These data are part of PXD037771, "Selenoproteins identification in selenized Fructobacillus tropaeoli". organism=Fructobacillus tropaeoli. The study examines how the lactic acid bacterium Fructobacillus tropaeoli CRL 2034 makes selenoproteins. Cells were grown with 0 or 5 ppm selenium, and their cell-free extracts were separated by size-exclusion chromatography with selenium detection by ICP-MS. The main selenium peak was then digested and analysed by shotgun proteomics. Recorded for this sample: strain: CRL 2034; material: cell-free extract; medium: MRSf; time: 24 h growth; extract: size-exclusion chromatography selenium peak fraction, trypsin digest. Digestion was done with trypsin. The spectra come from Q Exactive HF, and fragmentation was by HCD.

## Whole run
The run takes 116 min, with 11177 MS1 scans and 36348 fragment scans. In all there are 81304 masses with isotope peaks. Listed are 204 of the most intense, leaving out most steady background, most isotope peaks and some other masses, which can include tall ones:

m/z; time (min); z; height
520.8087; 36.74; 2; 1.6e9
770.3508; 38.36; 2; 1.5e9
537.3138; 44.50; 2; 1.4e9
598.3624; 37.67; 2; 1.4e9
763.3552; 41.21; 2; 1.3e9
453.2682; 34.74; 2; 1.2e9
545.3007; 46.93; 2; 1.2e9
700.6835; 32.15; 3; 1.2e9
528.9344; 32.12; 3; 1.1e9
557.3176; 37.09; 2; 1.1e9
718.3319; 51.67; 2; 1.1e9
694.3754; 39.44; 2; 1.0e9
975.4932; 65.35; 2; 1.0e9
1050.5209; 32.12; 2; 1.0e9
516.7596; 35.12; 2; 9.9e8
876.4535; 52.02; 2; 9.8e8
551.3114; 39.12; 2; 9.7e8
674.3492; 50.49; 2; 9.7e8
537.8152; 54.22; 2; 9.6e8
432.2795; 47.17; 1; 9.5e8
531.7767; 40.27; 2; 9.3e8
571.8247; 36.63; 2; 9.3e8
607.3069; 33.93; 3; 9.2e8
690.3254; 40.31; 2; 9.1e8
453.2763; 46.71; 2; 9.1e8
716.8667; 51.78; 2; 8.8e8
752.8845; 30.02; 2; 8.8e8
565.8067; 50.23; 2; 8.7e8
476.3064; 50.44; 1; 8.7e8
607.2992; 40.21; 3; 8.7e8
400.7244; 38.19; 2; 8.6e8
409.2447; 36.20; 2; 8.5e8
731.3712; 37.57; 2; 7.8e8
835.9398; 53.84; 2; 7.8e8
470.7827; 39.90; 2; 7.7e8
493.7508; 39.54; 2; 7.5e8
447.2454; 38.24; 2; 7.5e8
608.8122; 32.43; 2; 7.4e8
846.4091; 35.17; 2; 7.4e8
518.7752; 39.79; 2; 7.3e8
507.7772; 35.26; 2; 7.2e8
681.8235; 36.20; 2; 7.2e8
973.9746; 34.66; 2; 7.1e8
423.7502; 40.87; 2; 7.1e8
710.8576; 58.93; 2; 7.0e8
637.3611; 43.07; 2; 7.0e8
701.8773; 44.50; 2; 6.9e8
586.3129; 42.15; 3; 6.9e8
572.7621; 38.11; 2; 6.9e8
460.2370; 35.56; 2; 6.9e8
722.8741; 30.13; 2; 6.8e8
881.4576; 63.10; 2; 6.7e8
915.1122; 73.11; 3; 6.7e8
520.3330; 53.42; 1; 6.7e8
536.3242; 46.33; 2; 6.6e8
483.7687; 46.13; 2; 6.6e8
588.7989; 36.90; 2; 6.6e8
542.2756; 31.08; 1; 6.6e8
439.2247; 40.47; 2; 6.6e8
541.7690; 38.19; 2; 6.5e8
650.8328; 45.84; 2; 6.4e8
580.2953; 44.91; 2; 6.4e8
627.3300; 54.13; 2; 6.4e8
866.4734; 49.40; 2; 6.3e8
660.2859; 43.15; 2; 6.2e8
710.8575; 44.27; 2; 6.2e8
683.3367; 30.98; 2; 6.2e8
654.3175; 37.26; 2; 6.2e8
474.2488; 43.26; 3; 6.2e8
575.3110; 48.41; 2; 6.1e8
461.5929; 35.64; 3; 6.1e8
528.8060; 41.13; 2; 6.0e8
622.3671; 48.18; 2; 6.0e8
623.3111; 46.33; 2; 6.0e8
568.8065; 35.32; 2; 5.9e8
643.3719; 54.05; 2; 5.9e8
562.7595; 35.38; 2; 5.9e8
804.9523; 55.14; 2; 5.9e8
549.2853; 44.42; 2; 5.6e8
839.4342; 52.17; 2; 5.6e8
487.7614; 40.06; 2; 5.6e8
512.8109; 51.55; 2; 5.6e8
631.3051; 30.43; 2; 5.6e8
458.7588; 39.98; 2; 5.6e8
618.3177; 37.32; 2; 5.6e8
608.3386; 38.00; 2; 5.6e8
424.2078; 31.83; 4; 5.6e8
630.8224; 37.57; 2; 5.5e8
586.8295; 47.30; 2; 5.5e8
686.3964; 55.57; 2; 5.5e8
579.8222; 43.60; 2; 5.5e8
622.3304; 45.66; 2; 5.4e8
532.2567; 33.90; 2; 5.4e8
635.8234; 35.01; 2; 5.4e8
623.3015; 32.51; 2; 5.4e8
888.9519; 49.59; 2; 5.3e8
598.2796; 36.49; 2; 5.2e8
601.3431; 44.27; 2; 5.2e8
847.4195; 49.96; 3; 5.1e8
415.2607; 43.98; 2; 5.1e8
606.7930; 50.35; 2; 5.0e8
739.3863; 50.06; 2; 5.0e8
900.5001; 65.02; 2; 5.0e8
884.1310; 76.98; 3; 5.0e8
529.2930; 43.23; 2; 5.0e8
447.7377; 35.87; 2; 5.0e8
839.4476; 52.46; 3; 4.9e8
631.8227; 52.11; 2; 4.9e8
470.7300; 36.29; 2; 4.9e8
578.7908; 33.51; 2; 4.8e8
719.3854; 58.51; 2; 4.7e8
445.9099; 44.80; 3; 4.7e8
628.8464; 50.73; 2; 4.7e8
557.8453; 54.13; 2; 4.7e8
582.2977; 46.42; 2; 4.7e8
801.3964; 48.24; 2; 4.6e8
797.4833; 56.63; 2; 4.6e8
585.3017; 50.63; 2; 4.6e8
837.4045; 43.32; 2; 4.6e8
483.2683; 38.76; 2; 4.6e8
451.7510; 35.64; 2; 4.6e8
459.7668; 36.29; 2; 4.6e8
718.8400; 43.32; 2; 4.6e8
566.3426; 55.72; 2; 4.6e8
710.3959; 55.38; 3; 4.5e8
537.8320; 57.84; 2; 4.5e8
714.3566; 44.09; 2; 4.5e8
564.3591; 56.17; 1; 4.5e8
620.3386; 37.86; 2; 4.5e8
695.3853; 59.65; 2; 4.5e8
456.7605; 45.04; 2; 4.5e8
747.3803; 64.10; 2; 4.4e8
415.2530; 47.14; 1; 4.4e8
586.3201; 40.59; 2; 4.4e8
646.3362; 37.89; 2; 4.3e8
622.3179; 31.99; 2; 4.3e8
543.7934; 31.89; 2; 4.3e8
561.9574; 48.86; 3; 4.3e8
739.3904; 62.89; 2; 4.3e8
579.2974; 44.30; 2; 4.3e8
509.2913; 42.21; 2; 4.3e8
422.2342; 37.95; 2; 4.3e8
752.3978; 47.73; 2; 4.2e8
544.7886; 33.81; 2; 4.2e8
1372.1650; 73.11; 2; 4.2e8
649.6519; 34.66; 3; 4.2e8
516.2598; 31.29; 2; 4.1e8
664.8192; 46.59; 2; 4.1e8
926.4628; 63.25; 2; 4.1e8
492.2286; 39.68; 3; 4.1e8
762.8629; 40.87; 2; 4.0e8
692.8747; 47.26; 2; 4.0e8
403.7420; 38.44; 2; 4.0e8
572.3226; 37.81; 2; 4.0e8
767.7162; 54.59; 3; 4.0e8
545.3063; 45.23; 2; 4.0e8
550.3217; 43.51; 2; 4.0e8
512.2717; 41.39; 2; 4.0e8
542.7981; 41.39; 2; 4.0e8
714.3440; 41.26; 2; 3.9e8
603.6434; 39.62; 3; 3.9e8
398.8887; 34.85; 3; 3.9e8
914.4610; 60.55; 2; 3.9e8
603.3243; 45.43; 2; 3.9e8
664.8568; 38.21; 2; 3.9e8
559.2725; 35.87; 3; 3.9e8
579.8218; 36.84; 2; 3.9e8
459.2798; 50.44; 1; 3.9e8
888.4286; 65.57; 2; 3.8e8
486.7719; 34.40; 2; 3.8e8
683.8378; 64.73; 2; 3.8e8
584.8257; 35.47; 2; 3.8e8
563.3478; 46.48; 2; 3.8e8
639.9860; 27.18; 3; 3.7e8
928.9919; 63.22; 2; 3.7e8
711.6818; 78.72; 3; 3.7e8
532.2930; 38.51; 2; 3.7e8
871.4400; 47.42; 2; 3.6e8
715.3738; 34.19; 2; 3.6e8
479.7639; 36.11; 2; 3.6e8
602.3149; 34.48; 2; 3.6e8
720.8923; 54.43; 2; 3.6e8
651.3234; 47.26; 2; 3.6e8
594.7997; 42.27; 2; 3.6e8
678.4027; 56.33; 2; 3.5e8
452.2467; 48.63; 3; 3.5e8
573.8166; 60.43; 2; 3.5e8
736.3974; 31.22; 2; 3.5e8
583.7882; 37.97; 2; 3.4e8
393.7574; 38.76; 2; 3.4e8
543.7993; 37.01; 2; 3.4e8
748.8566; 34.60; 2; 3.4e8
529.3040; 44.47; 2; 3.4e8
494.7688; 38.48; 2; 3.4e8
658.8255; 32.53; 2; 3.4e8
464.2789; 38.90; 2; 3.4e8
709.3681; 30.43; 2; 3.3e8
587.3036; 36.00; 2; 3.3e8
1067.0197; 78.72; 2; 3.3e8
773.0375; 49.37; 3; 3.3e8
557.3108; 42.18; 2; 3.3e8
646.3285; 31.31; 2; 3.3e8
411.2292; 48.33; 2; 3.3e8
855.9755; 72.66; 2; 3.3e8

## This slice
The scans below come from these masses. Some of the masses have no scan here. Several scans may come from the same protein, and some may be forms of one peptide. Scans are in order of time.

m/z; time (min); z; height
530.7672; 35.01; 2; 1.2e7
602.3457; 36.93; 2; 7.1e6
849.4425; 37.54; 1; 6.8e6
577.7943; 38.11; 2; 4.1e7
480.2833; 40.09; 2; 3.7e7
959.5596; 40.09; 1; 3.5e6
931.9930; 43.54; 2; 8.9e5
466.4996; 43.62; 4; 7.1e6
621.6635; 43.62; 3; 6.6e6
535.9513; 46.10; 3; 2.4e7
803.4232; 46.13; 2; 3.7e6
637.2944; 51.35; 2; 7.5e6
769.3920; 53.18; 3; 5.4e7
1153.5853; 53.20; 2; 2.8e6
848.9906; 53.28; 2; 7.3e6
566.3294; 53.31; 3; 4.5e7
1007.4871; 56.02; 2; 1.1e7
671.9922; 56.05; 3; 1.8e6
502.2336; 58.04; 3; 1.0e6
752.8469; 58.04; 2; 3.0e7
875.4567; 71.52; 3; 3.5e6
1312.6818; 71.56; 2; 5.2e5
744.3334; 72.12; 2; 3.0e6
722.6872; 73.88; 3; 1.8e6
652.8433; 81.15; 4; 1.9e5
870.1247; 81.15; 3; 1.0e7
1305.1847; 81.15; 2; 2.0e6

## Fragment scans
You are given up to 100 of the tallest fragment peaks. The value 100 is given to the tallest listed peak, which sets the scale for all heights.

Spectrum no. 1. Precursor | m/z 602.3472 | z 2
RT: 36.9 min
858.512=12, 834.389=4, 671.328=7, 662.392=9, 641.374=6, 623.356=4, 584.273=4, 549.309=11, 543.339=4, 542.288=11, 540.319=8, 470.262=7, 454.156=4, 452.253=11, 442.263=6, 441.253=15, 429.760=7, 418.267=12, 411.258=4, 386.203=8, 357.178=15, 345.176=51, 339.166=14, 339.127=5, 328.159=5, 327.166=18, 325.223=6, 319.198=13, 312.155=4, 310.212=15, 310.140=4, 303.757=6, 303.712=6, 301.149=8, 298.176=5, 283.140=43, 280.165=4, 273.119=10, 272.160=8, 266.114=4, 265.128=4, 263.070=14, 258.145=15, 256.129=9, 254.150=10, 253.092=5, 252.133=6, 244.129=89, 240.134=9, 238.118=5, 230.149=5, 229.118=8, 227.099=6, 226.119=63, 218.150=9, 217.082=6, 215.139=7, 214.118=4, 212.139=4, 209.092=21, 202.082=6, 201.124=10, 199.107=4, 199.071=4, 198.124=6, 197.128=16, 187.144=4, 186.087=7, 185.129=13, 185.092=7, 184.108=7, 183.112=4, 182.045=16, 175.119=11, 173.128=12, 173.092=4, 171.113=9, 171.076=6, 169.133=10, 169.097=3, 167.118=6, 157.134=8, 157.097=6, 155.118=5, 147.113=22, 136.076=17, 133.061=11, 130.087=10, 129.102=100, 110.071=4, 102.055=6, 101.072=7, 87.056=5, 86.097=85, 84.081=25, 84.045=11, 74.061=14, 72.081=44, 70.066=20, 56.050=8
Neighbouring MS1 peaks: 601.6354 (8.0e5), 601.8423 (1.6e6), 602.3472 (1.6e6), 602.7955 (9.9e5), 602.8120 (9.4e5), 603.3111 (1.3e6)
Best match: DKTPVIMVTAK with an M+1 precursor
Posterior probability: 0.99
Protein: Transcriptional regulatory protein WalR (FTRO_0080290, A0A3F3HB24)
Fragment assignments:
y1	147.113
y2	218.150
y3	319.198
y4	418.267
y5	549.309
y6	662.392
y8	858.512
y8^2	429.760
b2	244.129
b3	345.176
y1-H2O	129.102
y1-NH3	130.087
y2-NH3	201.124
b2-H2O	226.119
b2-NH3	227.099
b3-H2O	327.166
internal VTA-H2O	254.150
internal VTA	272.160
internal TPV-H2O	280.165
internal TPV	298.176
internal PVI	310.212
internal TPVI	411.258
internal PVIM	441.253
internal PVIMV	540.319
immonium P	70.066
immonium V	72.081
immonium T	74.061
immonium K-NH3	84.081
immonium L/I	86.097

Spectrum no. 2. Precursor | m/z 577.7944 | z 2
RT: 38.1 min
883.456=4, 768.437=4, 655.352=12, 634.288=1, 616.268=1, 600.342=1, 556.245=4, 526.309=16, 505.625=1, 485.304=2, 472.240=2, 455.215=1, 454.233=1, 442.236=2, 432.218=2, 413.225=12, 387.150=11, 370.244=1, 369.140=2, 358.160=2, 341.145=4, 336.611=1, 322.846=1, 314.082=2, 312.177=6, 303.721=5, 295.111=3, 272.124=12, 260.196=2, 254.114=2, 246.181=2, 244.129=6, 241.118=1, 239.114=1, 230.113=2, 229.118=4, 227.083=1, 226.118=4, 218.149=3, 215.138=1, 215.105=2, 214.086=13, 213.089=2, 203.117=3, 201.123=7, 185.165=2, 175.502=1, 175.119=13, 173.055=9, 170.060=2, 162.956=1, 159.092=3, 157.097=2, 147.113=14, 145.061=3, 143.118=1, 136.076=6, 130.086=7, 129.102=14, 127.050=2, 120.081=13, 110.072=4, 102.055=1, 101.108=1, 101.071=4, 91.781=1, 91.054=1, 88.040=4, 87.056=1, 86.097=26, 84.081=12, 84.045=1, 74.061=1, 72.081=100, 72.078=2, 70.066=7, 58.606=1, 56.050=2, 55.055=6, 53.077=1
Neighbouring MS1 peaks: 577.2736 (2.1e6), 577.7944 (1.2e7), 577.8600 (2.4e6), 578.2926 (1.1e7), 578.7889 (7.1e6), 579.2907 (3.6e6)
Best match: DGVDLELTHR
Posterior probability: 0.99
Protein: Transcriptional regulatory protein WalR (FTRO_0080290, A0A3F3HB24)
Fragment assignments:
y1	175.119
y2	312.177
y3	413.225
y4	526.309
y5	655.352
y6	768.437
y7	883.456
y7^2	442.236
b2	173.055
b3	272.124
b4	387.150
b3-H2O	254.114
b4-H2O	369.140
a1	88.040
a2	145.061
a3	244.129
internal GV-CO	129.102
internal GV	157.097
internal DL-CO	201.123
internal VD	215.105
internal LT	215.138
internal DL	229.118
internal TH	239.114
internal DLE	358.160
immonium V	72.081
immonium T	74.061
immonium E-H2O	84.045
immonium L/I	86.097
immonium E	102.055
immonium H	110.072

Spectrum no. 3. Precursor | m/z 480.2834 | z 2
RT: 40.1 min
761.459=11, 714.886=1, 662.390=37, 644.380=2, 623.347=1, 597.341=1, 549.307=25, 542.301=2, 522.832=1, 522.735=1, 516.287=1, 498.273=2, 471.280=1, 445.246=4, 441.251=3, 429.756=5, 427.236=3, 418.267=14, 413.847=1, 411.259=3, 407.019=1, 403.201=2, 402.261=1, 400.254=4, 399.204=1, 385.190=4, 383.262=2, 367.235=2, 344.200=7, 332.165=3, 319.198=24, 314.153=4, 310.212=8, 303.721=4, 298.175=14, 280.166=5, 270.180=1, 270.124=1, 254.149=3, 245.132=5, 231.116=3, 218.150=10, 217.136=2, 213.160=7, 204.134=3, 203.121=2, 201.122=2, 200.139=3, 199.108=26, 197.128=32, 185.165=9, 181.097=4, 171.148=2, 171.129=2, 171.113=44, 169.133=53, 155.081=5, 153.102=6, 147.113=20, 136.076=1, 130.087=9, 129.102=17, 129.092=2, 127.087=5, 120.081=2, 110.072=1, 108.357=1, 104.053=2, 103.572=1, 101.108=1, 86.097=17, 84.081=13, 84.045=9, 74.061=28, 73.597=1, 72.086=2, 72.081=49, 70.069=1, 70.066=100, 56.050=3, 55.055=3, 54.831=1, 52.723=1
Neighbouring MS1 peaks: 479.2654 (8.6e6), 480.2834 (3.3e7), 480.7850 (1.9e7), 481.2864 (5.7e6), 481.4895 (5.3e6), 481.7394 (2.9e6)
Best match: TPVIMVTAK
Posterior probability: 0.99
Protein: Transcriptional regulatory protein WalR (FTRO_0080290, A0A3F3HB24)
Fragment assignments:
y1	147.113
y2	218.150
y3	319.198
y4	418.267
y5	549.307
y6	662.390
y7	761.459
y8^2	429.756
b2	199.108
b3	298.175
b4	411.259
b5	542.301
y1-H2O	129.102
y1-NH3	130.087
y2-H2O	200.139
y2-NH3	201.122
y4-H2O	400.254
y6-H2O	644.380
b2-H2O	181.097
b3-H2O	280.166
a1	74.061
a2	171.113
a3	270.180
prec-H2O^2	471.280
internal PV-CO	169.133
internal VI-CO	185.165
internal PV	197.128
internal MV-CO	203.121
internal VI	213.160
internal IM-CO	217.136
internal MV	231.116
internal IM	245.132
internal PVI	310.212
internal MVT-H2O	314.153
internal MVT	332.165
internal VIM	344.200
internal MVTA	403.201
internal PVIM	441.251
internal IMVT	445.246
immonium P	70.066
immonium V	72.081
immonium K-NH3	84.081
immonium L/I	86.097
immonium K	101.108
immonium M	104.053

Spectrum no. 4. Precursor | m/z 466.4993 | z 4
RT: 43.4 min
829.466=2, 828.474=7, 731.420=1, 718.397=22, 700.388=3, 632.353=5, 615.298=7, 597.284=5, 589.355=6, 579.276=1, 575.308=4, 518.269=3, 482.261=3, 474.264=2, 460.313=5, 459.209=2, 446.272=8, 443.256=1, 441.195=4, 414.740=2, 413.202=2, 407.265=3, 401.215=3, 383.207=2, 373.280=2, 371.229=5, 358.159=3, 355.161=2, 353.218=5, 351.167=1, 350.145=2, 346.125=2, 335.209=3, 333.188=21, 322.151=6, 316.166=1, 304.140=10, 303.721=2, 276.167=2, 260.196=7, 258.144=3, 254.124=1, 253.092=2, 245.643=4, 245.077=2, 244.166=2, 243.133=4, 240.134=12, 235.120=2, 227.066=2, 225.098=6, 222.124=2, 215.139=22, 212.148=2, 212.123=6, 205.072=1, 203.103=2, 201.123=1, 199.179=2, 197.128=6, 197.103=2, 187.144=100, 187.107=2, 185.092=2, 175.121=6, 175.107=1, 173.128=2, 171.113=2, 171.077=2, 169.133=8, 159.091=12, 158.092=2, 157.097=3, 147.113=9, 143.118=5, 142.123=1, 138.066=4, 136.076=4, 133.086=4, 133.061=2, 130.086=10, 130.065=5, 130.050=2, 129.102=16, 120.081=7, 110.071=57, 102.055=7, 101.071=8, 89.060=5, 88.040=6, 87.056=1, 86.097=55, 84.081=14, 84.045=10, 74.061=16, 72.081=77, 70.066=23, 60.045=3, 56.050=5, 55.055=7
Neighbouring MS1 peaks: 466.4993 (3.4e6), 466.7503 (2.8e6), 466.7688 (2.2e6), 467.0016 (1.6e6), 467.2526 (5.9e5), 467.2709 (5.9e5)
Best match: EKIEDVPSHPVWLGTR
Posterior probability: 0.99
Protein: Transcriptional regulatory protein WalR (FTRO_0080290, A0A3F3HB24)
Fragment assignments:
y1	175.121
y2	276.167
y3	333.188
y4	446.272
y5	632.353
y6	731.420
y7	828.474
y7^2	414.740
y10^2	575.308
b2	258.144
b3	371.229
b5	615.298
y1-NH3	158.092
y3-NH3	316.166
y8-H2O^2	474.264
y9-NH3^2	518.269
b2-H2O	240.134
b3-H2O	353.218
b4-H2O	482.261
b5-H2O	597.284
a1	102.055
internal LG-CO	143.118
internal PS-CO	157.097
internal VP-CO	169.133
internal LG	171.113
internal PS	185.092
internal SH-CO	197.103
internal VP	197.128
internal IE-CO	215.139
internal SH	225.098
internal ED-H2O	227.066
internal HP	235.120
internal IE	243.133
internal ED	245.077
internal PSH-H2O	304.140
internal PSH	322.151
internal IED	358.159
internal PVW	383.207
internal EDVP	441.195
immonium S	60.045
immonium P	70.066
immonium V	72.081
immonium T	74.061
immonium E-H2O	84.045
immonium K-NH3	84.081
immonium L/I	86.097
immonium D	88.040
immonium H	110.071
immonium W	159.091

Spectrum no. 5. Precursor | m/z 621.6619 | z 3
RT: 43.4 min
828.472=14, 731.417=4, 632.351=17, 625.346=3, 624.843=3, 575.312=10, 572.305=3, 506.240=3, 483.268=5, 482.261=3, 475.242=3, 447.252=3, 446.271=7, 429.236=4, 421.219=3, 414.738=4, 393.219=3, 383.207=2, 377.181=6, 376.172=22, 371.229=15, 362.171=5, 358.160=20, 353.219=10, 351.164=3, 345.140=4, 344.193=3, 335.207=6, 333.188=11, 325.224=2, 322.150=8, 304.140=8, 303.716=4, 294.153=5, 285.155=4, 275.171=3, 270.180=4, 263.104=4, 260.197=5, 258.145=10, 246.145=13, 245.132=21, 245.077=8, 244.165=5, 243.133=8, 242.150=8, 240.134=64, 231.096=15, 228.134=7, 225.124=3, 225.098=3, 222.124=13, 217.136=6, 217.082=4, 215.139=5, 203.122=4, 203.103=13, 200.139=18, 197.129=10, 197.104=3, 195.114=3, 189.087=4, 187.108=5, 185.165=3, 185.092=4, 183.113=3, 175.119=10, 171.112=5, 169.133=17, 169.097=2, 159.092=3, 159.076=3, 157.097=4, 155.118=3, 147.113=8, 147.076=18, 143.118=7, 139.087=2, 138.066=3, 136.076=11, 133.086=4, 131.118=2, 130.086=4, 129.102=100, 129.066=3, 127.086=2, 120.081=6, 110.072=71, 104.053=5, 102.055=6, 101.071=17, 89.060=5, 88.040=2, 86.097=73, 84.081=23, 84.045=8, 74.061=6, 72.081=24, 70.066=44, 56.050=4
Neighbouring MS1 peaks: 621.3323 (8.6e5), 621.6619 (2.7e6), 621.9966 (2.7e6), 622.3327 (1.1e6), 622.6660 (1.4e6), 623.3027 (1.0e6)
Same neutral mass as scan 4, in a different charge state and at about the same time. Recurring here: scan 4's y1, y3, y4, y5, y6, y7, y7^2 and y10^2.
Best match: EKIEDVPSHPVWLGTR
Posterior probability: 0.99
Protein: Transcriptional regulatory protein WalR (FTRO_0080290, A0A3F3HB24)
Fragment assignments:
y1	175.119
y3	333.188
y4	446.271
y5	632.351
y6	731.417
y7	828.472
y7^2	414.738
y8^2	483.268
y10^2	575.312
y11^2	624.843
b2	258.145
b3	371.229
b2-H2O	240.134
b3-H2O	353.219
b4-H2O	482.261
a1	102.055
internal LG-CO	143.118
internal PS-CO	157.097
internal GT	159.076
internal VP-CO	169.133
internal LG	171.112
internal PS	185.092
internal SH-CO	197.104
internal VP	197.129
internal IE-CO	215.139
internal ED-CO	217.082
internal SH	225.098
internal IE-H2O	225.124
internal IE	243.133
internal ED	245.077
internal PSH-H2O	304.140
internal PSH	322.150
internal IED	358.160
internal PVW	383.207
internal VPSH	421.219
immonium P	70.066
immonium V	72.081
immonium T	74.061
immonium E-H2O	84.045
immonium K-NH3	84.081
immonium L/I	86.097
immonium D	88.040
immonium H	110.072
immonium W	159.092
y11^2 isotope	625.346

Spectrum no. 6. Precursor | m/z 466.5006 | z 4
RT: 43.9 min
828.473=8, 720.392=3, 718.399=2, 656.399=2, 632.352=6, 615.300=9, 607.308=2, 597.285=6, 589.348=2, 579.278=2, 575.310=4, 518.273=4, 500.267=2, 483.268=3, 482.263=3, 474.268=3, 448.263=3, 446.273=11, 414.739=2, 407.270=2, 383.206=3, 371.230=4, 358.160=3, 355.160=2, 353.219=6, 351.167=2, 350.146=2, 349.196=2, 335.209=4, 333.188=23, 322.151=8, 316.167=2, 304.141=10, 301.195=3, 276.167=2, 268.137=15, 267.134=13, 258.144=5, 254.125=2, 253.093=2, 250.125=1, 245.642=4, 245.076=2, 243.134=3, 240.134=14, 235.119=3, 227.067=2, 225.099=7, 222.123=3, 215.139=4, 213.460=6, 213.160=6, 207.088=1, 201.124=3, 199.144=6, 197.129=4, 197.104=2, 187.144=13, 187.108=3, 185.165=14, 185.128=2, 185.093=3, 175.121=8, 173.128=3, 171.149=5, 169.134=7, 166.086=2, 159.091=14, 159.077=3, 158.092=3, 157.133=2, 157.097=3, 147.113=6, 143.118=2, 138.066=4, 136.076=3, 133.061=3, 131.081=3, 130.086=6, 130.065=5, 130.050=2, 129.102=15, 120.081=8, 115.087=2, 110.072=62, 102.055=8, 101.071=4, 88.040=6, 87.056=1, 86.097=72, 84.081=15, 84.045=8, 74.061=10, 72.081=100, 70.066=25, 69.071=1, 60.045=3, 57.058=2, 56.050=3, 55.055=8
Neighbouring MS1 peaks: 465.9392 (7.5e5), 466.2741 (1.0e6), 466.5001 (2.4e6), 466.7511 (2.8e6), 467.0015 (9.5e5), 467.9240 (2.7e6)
Same precursor as scan 4 and at about the same time. Shared peaks include that scan's y1, y2, y3, y4, y5, y7, y7^2 and y10^2.
Best match: EKIEDVPSHPVWLGTR
Posterior probability: 0.99
Protein: Transcriptional regulatory protein WalR (FTRO_0080290, A0A3F3HB24)
Fragment assignments:
y1	175.121
y2	276.167
y3	333.188
y4	446.273
y5	632.352
y7	828.473
y7^2	414.739
y8^2	483.268
y10^2	575.310
b2	258.144
b3	371.230
b4	500.267
b5	615.300
y1-NH3	158.092
y3-NH3	316.167
y8-H2O^2	474.268
y9-NH3^2	518.273
b2-H2O	240.134
b3-H2O	353.219
b4-H2O	482.263
b5-H2O	597.285
b11-H2O^2	607.308
a1	102.055
internal GT-CO	131.081
internal PS-CO	157.097
internal GT	159.077
internal VP-CO	169.134
internal PS	185.093
internal SH-CO	197.104
internal VP	197.129
internal SH-H2O	207.088
internal IE-CO	215.139
internal SH	225.099
internal ED-H2O	227.067
internal HP	235.119
internal IE	243.134
internal ED	245.076
internal PSH-H2O	304.141
internal PSH	322.151
internal IED	358.160
internal PVW	383.206
immonium S	60.045
immonium P	70.066
immonium V	72.081
immonium T	74.061
immonium E-H2O	84.045
immonium K-NH3	84.081
immonium L/I	86.097
immonium D	88.040
immonium H	110.072
immonium W	159.091

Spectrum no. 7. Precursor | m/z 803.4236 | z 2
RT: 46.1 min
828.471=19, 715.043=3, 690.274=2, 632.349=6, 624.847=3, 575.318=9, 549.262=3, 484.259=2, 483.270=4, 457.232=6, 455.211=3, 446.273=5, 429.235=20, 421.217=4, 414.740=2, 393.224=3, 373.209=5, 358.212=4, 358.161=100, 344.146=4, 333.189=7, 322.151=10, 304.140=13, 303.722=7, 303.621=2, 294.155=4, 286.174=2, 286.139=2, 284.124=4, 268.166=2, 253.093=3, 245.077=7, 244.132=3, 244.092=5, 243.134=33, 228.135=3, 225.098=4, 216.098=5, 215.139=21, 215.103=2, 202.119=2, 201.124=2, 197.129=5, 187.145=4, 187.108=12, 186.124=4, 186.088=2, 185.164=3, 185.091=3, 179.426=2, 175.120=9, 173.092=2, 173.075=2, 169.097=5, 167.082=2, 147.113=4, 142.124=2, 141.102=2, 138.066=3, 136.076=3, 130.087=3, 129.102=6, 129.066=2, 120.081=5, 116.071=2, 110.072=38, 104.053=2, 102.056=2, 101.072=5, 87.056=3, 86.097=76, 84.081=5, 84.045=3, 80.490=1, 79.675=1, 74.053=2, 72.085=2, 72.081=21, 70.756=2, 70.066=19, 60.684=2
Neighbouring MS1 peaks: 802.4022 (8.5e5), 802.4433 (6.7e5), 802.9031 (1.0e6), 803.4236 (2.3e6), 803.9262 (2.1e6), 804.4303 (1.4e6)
Compared with scan 5, this peptide measures about 257.13 Da lighter. Recurring here: that scan's y3, y4, y5, y7, y7^2, y8^2, y10^2 and y11^2.
Best match: IEDVPSHPVWLGTR
Posterior probability: 0.99
Protein: Transcriptional regulatory protein WalR (FTRO_0080290, A0A3F3HB24)
Fragment assignments:
y1	175.120
y3	333.189
y4	446.273
y5	632.349
y7	828.471
y7^2	414.740
y8^2	483.270
y10^2	575.318
y11^2	624.847
b2	243.134
b3	358.161
b4	457.232
a2	215.139
a4	429.235
internal PS-H2O	167.082
internal PS	185.091
internal DV-CO	187.108
internal VP	197.129
internal DV	215.103
internal SH	225.098
internal ED	245.077
internal PSH-H2O	304.140
internal PSH	322.151
internal EDV	344.146
internal VPSH	421.217
immonium P	70.066
immonium V	72.081
immonium E-H2O	84.045
immonium L/I	86.097
immonium E	102.056
immonium H	110.072

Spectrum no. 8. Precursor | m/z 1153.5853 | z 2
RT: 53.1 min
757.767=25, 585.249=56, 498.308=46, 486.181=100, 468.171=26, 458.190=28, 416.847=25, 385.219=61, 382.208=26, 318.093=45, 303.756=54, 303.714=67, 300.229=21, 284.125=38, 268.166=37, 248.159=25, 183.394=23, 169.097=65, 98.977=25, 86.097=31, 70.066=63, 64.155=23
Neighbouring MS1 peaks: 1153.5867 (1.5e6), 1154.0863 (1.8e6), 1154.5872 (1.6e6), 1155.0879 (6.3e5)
Best match: SDDPAVNQEDIQLGNLVIHTK
Posterior probability: 0.90
Protein: Transcriptional regulatory protein WalR (FTRO_0080290, A0A3F3HB24)
Fragment assignments:
y2	248.159
y3	385.219
y4	498.308
b3	318.093
b5	486.181
b6	585.249
b5-H2O	468.171
a5	458.190
internal PA	169.097
internal PAV	268.166
internal DPA	284.125
internal PAVN	382.208
immonium P	70.066
immonium L/I	86.097

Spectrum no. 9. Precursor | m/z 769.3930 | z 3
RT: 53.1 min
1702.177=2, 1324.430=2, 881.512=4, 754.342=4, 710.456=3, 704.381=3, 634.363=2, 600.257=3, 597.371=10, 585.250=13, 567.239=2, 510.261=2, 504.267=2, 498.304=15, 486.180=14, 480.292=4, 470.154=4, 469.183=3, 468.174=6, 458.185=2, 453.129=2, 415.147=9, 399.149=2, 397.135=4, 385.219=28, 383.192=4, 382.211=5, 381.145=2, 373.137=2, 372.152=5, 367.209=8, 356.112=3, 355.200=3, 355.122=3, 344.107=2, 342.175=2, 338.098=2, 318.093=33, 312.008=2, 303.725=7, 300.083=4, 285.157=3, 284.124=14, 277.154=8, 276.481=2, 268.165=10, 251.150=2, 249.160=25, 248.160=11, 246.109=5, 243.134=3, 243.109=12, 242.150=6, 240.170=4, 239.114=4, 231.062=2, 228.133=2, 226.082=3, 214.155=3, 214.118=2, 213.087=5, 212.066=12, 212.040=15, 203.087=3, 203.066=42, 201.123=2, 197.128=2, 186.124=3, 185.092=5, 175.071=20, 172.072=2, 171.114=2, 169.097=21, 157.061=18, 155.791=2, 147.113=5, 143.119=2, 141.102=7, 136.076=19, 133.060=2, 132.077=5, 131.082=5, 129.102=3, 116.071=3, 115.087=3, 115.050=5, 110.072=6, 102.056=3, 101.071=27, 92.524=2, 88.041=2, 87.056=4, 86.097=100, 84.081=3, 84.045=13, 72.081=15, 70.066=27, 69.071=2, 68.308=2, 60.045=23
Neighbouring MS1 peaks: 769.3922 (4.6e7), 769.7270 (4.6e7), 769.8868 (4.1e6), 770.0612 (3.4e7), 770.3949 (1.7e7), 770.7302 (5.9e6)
Same neutral mass as scan 8, at another charge and at about the same time. The peaks in common include that scan's b3, b5, b6, y2, y3 and y4.
Best match: SDDPAVNQEDIQLGNLVIHTK
Posterior probability: 0.99
Protein: Transcriptional regulatory protein WalR (FTRO_0080290, A0A3F3HB24)
Fragment assignments:
y1	147.113
y2	248.160
y3	385.219
y4	498.304
y5	597.371
y6	710.456
y8	881.512
b2	203.066
b3	318.093
b4	415.147
b5	486.180
b6	585.250
y1-H2O	129.102
y2-NH3^2	116.071
y3-H2O	367.209
y4-H2O	480.292
b3-H2O	300.083
b4-H2O	397.135
b5-H2O	468.174
b6-H2O	567.239
a1	60.045
a2	175.071
a5	458.185
internal PA-CO	141.102
internal AV-CO	143.119
internal PA	169.097
internal AV	171.114
internal GN	172.072
internal DP-CO	185.092
internal VN-CO	186.124
internal DP	213.087
internal VN	214.118
internal IQ-CO	214.155
internal NL	228.133
internal DD	231.062
internal HT	239.114
internal IQ	242.150
internal NQ	243.109
internal IH	251.150
internal PAV	268.165
internal DPA	284.124
internal AVN	285.157
internal VNQ	342.175
internal QED-H2O	355.122
internal NQE	372.152
internal QED	373.137
internal PAVN	382.211
internal DPAV	383.192
internal DDPA	399.149
immonium P	70.066
immonium V	72.081
immonium E-H2O	84.045
immonium K-NH3	84.081
immonium L/I	86.097
immonium N	87.056
immonium D	88.041
immonium Q	101.071
immonium E	102.056
immonium H	110.072

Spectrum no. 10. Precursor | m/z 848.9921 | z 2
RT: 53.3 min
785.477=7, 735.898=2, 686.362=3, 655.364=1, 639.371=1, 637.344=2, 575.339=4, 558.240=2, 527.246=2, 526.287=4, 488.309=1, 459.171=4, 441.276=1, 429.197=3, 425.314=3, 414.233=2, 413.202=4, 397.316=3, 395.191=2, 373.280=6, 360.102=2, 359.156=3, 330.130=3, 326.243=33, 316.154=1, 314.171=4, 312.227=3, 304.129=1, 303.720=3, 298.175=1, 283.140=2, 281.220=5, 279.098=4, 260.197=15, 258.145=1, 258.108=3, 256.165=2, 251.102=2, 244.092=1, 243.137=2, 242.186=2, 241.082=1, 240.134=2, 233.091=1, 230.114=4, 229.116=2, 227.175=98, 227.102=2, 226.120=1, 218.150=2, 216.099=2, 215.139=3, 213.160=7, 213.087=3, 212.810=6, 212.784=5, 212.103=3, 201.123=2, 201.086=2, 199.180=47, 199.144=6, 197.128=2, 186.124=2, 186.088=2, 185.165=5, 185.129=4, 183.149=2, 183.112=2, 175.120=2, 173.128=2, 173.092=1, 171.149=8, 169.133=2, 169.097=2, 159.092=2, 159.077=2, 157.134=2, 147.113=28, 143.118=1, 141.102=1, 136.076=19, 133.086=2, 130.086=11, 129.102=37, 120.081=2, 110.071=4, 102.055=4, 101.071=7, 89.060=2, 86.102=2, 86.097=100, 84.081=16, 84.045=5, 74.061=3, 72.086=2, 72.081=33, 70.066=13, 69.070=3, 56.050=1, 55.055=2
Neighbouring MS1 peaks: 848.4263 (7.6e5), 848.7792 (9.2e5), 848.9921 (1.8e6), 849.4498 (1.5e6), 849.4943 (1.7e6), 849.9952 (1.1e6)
Best match: ILVVDDEKPISDIIK
Posterior probability: 0.99
Protein: Transcriptional regulatory protein WalR (FTRO_0080290, A0A3F3HB24)
Fragment assignments:
y1	147.113
y2	260.197
y3	373.280
y4	488.309
y5	575.339
y7	785.477
y12^2	686.362
y13^2	735.898
b2	227.175
b3	326.243
b4	425.314
b6	655.364
y1-H2O	129.102
y1-NH3	130.086
y2-H2O	242.186
a2	199.180
a4	397.316
internal VV-CO	171.149
internal IS-CO	173.128
internal IS-H2O	183.112
internal LV-CO	185.165
internal VV	199.144
internal IS	201.123
internal LV	213.160
internal DI	229.116
internal EK-H2O	240.134
internal EK	258.145
internal PIS	298.175
internal LVV	312.227
internal VVD	314.171
internal VDD	330.130
internal DDE	360.102
internal PISD	413.202
internal VVDD	429.197
internal VDDE	459.171
internal PISDI	526.287
internal PISDII	639.371
immonium P	70.066
immonium V	72.081
immonium E-H2O	84.045
immonium K-NH3	84.081
immonium L/I	86.097
immonium E	102.055

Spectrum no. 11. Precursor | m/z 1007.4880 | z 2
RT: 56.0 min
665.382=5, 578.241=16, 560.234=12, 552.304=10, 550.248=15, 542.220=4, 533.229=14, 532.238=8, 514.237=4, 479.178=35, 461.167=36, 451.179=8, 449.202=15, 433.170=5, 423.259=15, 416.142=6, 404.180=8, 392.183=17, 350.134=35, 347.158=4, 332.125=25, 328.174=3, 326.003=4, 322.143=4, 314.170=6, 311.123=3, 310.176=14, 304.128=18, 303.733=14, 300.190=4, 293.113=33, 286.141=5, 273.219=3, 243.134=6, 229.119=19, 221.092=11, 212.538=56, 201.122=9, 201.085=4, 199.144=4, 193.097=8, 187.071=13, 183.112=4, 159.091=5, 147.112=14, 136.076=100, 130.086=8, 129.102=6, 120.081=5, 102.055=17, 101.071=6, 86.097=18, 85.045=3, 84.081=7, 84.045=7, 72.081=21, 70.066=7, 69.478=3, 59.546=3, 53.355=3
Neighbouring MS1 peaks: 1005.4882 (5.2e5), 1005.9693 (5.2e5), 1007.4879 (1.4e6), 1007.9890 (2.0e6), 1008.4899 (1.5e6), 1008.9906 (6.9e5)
Best match: EGYEVVTAGDGAEALELYK
Posterior probability: 0.99
Protein: Transcriptional regulatory protein WalR (FTRO_0080290, A0A3F3HB24)
Fragment assignments:
y1	147.112
y2	310.176
y3	423.259
y4	552.304
y5	665.382
b2	187.071
b3	350.134
b4	479.178
b5	578.241
y1-H2O	129.102
y1-NH3	130.086
b3-H2O	332.125
b4-H2O	461.167
b5-H2O	560.234
a1	102.055
a3	322.143
a4	451.179
a5	550.248
internal VT-H2O	183.112
internal GY-CO	193.097
internal VV	199.144
internal AE	201.085
internal VT	201.122
internal GY	221.092
internal EV	229.119
internal LE	243.134
internal YE	293.113
internal VVT	300.190
internal EAL	314.170
internal YEV	392.183
internal GYEV	449.202
immonium V	72.081
immonium E-H2O	84.045
immonium K-NH3	84.081
immonium L/I	86.097
immonium Y	136.076

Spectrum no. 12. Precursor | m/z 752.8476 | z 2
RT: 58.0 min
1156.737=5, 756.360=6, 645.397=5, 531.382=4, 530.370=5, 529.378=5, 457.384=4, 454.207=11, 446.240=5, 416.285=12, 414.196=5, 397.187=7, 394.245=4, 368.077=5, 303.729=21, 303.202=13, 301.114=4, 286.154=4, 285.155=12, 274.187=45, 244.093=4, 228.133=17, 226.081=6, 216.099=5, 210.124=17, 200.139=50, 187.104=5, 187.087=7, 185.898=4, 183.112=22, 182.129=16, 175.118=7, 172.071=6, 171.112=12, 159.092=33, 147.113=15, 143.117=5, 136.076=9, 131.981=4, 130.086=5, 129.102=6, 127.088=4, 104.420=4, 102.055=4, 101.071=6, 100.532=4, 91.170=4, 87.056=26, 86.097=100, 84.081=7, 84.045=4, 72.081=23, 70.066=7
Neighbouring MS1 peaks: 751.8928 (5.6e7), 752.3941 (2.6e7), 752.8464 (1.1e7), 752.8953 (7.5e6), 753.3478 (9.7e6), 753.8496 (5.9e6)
Best match: QVWGYDYFGDVR
Posterior probability: 0.90
Protein: Transcriptional regulatory protein WalR (FTRO_0080290, A0A3F3HB24)
Fragment assignments:
y1	175.118
y2	274.187
y4	446.240
y6	756.360
b2	228.133
b2-H2O	210.124
b3-NH3	397.187
b4-NH3	454.207
a1	101.071
a2	200.139
immonium V	72.081
immonium Q-NH3	84.045
immonium Y	136.076
immonium W	159.092
Probably mixed in: LGNEDDTLDILGVK (2+, m/z 751.39): y1 147.113, b2 171.112, b3 285.155, y3 303.202, b4 414.196, y4 416.285

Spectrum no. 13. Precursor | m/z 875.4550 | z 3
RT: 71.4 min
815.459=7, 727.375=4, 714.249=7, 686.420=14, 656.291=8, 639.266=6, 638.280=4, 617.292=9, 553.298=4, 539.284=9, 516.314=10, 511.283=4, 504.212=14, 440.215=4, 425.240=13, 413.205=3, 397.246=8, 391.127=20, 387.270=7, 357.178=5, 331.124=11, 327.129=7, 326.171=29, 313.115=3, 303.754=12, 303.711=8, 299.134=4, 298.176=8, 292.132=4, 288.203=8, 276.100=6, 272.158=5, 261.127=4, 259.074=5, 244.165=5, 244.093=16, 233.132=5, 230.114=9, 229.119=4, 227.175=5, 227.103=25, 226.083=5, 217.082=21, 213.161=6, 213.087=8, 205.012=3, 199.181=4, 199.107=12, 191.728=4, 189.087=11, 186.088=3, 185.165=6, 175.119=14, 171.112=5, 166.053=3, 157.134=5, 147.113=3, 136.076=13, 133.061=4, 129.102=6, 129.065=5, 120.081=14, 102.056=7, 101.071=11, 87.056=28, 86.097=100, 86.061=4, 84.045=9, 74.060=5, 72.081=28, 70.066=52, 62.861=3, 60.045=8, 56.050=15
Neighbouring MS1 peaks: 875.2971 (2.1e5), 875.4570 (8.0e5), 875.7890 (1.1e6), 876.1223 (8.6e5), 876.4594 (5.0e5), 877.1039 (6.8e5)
Best match: SENPDLVLLDQM[Oxidation]LPEVEGIEVLR
Posterior probability: 0.90
Protein: Transcriptional regulatory protein WalR (FTRO_0080290, A0A3F3HB24)
Fragment assignments:
y1	175.119
y2	288.203
y3	387.270
y4	516.314
y6	686.420
y7	815.459
b2	217.082
b3	331.124
b6	656.291
b3-H2O	313.115
b6-H2O	638.280
b6-NH3	639.266
a1	60.045
a2	189.087
internal GI	171.112
internal LV-CO	185.165
internal PE-CO	199.107
internal LL-CO	199.181
internal PD	213.087
internal LV	213.161
internal EN-H2O	226.083
internal PE	227.103
internal LL	227.175
internal DL	229.119
internal M[Oxidation]L-CO	233.132
internal EN	244.093
internal M[Oxidation]L	261.127
internal QM[Oxidation]	276.100
internal PDL	326.171
internal NPD	327.129
internal LDQ	357.178
internal DQM[Oxidation]	391.127
internal PDLV	425.240
internal NPDL	440.215
internal LDQM[Oxidation]	504.212
immonium P	70.066
immonium V	72.081
immonium E-H2O	84.045
immonium L/I	86.097
immonium N	87.056
immonium Q	101.071
immonium E	102.056

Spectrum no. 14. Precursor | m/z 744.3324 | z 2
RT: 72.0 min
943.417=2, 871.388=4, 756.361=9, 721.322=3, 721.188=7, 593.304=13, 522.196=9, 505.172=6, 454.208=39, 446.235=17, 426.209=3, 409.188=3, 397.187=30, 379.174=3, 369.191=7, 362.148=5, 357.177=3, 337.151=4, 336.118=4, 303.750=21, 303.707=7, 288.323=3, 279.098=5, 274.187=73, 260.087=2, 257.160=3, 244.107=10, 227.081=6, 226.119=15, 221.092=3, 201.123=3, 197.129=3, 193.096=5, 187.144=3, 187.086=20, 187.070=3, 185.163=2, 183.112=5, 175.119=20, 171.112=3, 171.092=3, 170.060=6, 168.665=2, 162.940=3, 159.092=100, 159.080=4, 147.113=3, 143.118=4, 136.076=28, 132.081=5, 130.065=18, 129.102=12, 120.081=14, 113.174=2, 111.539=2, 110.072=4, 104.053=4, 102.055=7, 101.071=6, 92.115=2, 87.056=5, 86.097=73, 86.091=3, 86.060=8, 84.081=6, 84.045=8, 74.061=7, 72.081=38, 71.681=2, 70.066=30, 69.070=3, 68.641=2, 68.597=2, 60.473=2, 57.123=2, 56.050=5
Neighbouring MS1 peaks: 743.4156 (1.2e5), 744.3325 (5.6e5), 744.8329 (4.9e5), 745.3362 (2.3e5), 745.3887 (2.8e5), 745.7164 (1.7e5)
Relative to scan 12, this peptide measures about 17.03 Da lighter. Recurring here: that scan's y1, y2, y4 and y6.
Best match: [Gln->pyro-Glu]-QVWGYDYFGDVR
Posterior probability: 0.99
Protein: Transcriptional regulatory protein WalR (FTRO_0080290, A0A3F3HB24)
Fragment assignments:
y1	175.119
y2	274.187
y4	446.235
y5	593.304
y6	756.361
y7	871.388
b3	397.187
b4	454.208
y2-NH3	257.160
b2-H2O	193.096
b3-H2O	379.174
a1	84.045
a2	183.112
a3	369.191
internal GY	221.092
internal WG	244.107
internal YD	279.098
internal GYD	336.118
internal WGYD	522.196
immonium V	72.081
immonium Q	101.071
immonium F	120.081
immonium Y	136.076
immonium W	159.092

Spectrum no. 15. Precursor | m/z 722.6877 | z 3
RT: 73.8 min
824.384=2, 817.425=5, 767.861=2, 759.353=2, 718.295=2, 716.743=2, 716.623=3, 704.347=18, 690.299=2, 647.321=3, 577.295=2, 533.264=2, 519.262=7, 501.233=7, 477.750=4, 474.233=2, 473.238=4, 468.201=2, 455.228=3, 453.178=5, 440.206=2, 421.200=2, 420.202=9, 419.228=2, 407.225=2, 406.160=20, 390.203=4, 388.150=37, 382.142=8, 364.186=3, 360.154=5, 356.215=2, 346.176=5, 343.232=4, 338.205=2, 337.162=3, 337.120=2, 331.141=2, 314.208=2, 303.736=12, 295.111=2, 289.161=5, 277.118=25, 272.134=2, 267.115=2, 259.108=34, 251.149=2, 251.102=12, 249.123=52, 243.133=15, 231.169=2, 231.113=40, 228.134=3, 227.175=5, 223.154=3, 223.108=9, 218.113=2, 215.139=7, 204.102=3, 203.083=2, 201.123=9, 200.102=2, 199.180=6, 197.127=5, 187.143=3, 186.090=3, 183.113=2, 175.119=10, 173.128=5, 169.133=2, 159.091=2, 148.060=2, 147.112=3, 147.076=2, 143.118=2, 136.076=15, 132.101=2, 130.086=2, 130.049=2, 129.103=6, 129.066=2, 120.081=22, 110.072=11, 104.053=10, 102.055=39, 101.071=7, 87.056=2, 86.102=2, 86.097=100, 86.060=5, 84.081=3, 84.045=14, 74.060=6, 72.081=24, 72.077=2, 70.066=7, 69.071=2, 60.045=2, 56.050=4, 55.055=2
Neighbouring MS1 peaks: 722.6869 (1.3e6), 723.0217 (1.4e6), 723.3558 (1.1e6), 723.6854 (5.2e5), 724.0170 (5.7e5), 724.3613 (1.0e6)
Best match: EFELLSYMAQHIGQVMNR
Posterior probability: 0.99
Protein: Transcriptional regulatory protein WalR (FTRO_0080290, A0A3F3HB24)
Fragment assignments:
y1	175.119
y2	289.161
y3	420.202
y4	519.262
y5	647.321
y6	704.347
y7	817.425
y8^2	477.750
y10^2	577.295
y13^2	767.861
b2	277.118
b3	406.160
b14^2	824.384
y2-NH3	272.134
y9-NH3^2	533.264
y13-NH3^2	759.353
b2-H2O	259.108
b3-H2O	388.150
b4-H2O	501.233
a1	102.055
a2	249.123
internal LS-CO	173.128
internal LS-H2O	183.113
internal LL-CO	199.180
internal AQ	200.102
internal LS	201.123
internal MA	203.083
internal EL-CO	215.139
internal SY-CO	223.108
internal HI-CO	223.154
internal LL	227.175
internal QV	228.134
internal EL	243.133
internal SY	251.102
internal HI	251.149
internal YM-CO	267.115
internal YM	295.111
internal LLS	314.208
internal MAQ	331.141
internal AQH	337.162
internal ELL-H2O	338.205
internal LSY-H2O	346.176
internal ELL	356.215
internal LSY	364.186
internal SYM	382.142
internal FEL	390.203
internal SYMA	453.178
internal MAQH	468.201
immonium S	60.045
immonium V	72.081
immonium E-H2O	84.045
immonium L/I	86.097
immonium N	87.056
immonium Q	101.071
immonium M	104.053
immonium H	110.072
immonium F	120.081
immonium Y	136.076

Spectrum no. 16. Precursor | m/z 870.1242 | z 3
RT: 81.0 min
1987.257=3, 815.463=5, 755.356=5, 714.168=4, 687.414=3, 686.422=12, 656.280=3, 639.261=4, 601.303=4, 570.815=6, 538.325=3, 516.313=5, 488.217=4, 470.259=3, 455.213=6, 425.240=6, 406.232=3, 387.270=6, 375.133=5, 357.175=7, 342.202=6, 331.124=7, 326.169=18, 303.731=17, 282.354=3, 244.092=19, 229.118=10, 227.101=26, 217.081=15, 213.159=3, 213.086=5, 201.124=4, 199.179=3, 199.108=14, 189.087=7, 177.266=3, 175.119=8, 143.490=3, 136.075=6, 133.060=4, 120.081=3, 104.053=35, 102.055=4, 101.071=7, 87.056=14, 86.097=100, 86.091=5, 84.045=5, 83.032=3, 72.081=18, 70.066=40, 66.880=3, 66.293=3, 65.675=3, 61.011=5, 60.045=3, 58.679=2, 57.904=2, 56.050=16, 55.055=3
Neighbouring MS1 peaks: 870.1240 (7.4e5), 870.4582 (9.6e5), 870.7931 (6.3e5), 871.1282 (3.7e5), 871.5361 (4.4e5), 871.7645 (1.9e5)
Compared with scan 13, this peptide measures about 15.99 Da lighter. Shared peaks include scan 13's b2, b3, y1, y3, y4, y6 and y7.
Best match: SENPDLVLLDQMLPEVEGIEVLR
Posterior probability: 0.90
Protein: Transcriptional regulatory protein WalR (FTRO_0080290, A0A3F3HB24)
Fragment assignments:
y1	175.119
y3	387.270
y4	516.313
y6	686.422
y7	815.463
y10^2	570.815
b2	217.081
b3	331.124
b7	755.356
b6-NH3	639.261
a1	60.045
a2	189.087
internal PE-CO	199.108
internal DL-CO	201.124
internal PD	213.086
internal LV	213.159
internal PE	227.101
internal DL	229.118
internal EN	244.092
internal PDL	326.169
internal LLD	342.202
internal LDQ	357.175
internal DQM	375.133
internal PDLV	425.240
internal PEVE	455.213
internal LLDQ	470.259
internal LDQM	488.217
internal PDLVL	538.325
immonium P	70.066
immonium V	72.081
immonium E-H2O	84.045
immonium L/I	86.097
immonium N	87.056
immonium Q	101.071
immonium E	102.055
immonium M	104.053

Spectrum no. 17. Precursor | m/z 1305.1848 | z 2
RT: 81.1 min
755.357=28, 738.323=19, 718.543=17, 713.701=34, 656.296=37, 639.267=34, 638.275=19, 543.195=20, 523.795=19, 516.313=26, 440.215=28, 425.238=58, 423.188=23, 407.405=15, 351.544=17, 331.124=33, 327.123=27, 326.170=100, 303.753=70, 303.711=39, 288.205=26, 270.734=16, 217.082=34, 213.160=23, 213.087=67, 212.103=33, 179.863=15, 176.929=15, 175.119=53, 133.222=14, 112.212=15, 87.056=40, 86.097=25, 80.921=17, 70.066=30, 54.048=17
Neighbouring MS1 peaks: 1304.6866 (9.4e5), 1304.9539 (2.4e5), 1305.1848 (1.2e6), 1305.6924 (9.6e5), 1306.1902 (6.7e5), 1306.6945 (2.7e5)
Best match: SENPDLVLLDQMLPEVEGIEVLR with an M+1 precursor
Posterior probability: 0.90
Protein: Transcriptional regulatory protein WalR (FTRO_0080290, A0A3F3HB24)
Fragment assignments:
y1	175.119
y2	288.205
y4	516.313
b2	217.082
b3	331.124
b7	755.357
b6-H2O	638.275
b6-NH3	639.267
b7-NH3	738.323
internal PDL	326.170
internal PDLV	425.238
internal NPDL	440.215
immonium P	70.066
immonium L/I	86.097
immonium N	87.056

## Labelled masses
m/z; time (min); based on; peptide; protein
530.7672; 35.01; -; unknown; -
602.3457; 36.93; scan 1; DKTPVIMVTAK with an M+1 precursor; Transcriptional regulatory protein WalR (A0A3F3HB24)
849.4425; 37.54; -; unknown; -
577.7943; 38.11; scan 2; DGVDLELTHR; Transcriptional regulatory protein WalR (A0A3F3HB24)
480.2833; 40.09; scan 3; TPVIMVTAK; Transcriptional regulatory protein WalR (A0A3F3HB24)
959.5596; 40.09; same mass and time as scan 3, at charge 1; TPVIMVTAK; Transcriptional regulatory protein WalR (A0A3F3HB24)
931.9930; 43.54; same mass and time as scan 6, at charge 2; EKIEDVPSHPVWLGTR; Transcriptional regulatory protein WalR (A0A3F3HB24)
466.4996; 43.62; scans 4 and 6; EKIEDVPSHPVWLGTR; Transcriptional regulatory protein WalR (A0A3F3HB24)
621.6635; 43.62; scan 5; EKIEDVPSHPVWLGTR; Transcriptional regulatory protein WalR (A0A3F3HB24)
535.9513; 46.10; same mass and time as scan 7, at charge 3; IEDVPSHPVWLGTR; Transcriptional regulatory protein WalR (A0A3F3HB24)
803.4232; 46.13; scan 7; IEDVPSHPVWLGTR; Transcriptional regulatory protein WalR (A0A3F3HB24)
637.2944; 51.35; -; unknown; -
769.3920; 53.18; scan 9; SDDPAVNQEDIQLGNLVIHTK; Transcriptional regulatory protein WalR (A0A3F3HB24)
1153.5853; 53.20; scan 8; SDDPAVNQEDIQLGNLVIHTK; Transcriptional regulatory protein WalR (A0A3F3HB24)
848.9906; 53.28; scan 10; ILVVDDEKPISDIIK; Transcriptional regulatory protein WalR (A0A3F3HB24)
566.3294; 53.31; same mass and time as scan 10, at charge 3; ILVVDDEKPISDIIK; Transcriptional regulatory protein WalR (A0A3F3HB24)
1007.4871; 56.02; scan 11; EGYEVVTAGDGAEALELYK; Transcriptional regulatory protein WalR (A0A3F3HB24)
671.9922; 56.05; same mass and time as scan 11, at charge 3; EGYEVVTAGDGAEALELYK; Transcriptional regulatory protein WalR (A0A3F3HB24)
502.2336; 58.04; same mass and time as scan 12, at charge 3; QVWGYDYFGDVR; Transcriptional regulatory protein WalR (A0A3F3HB24)
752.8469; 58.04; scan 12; QVWGYDYFGDVR; Transcriptional regulatory protein WalR (A0A3F3HB24)
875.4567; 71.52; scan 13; SENPDLVLLDQM[Oxidation]LPEVEGIEVLR; Transcriptional regulatory protein WalR (A0A3F3HB24)
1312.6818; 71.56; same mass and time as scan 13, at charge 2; SENPDLVLLDQM[Oxidation]LPEVEGIEVLR; Transcriptional regulatory protein WalR (A0A3F3HB24)
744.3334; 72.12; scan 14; [Gln->pyro-Glu]-QVWGYDYFGDVR; Transcriptional regulatory protein WalR (A0A3F3HB24)
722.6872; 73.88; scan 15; EFELLSYMAQHIGQVMNR; Transcriptional regulatory protein WalR (A0A3F3HB24)
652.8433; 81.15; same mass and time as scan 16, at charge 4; SENPDLVLLDQMLPEVEGIEVLR; Transcriptional regulatory protein WalR (A0A3F3HB24)
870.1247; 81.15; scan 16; SENPDLVLLDQMLPEVEGIEVLR; Transcriptional regulatory protein WalR (A0A3F3HB24)
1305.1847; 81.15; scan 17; SENPDLVLLDQMLPEVEGIEVLR with an M+1 precursor; Transcriptional regulatory protein WalR (A0A3F3HB24)

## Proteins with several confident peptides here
- Scans 1, 2, 3, 4, 5, 6, 7, 8, 9, 10, 11, 12, 13, 14, 15, 16 and 17: 11 peptides of Transcriptional regulatory protein WalR (FTRO_0080290, A0A3F3HB24). These scans cover residues 4-18, 24-65, 71-81, 125-145, 152-179, 185-196 and 207-222 of its 237 residues.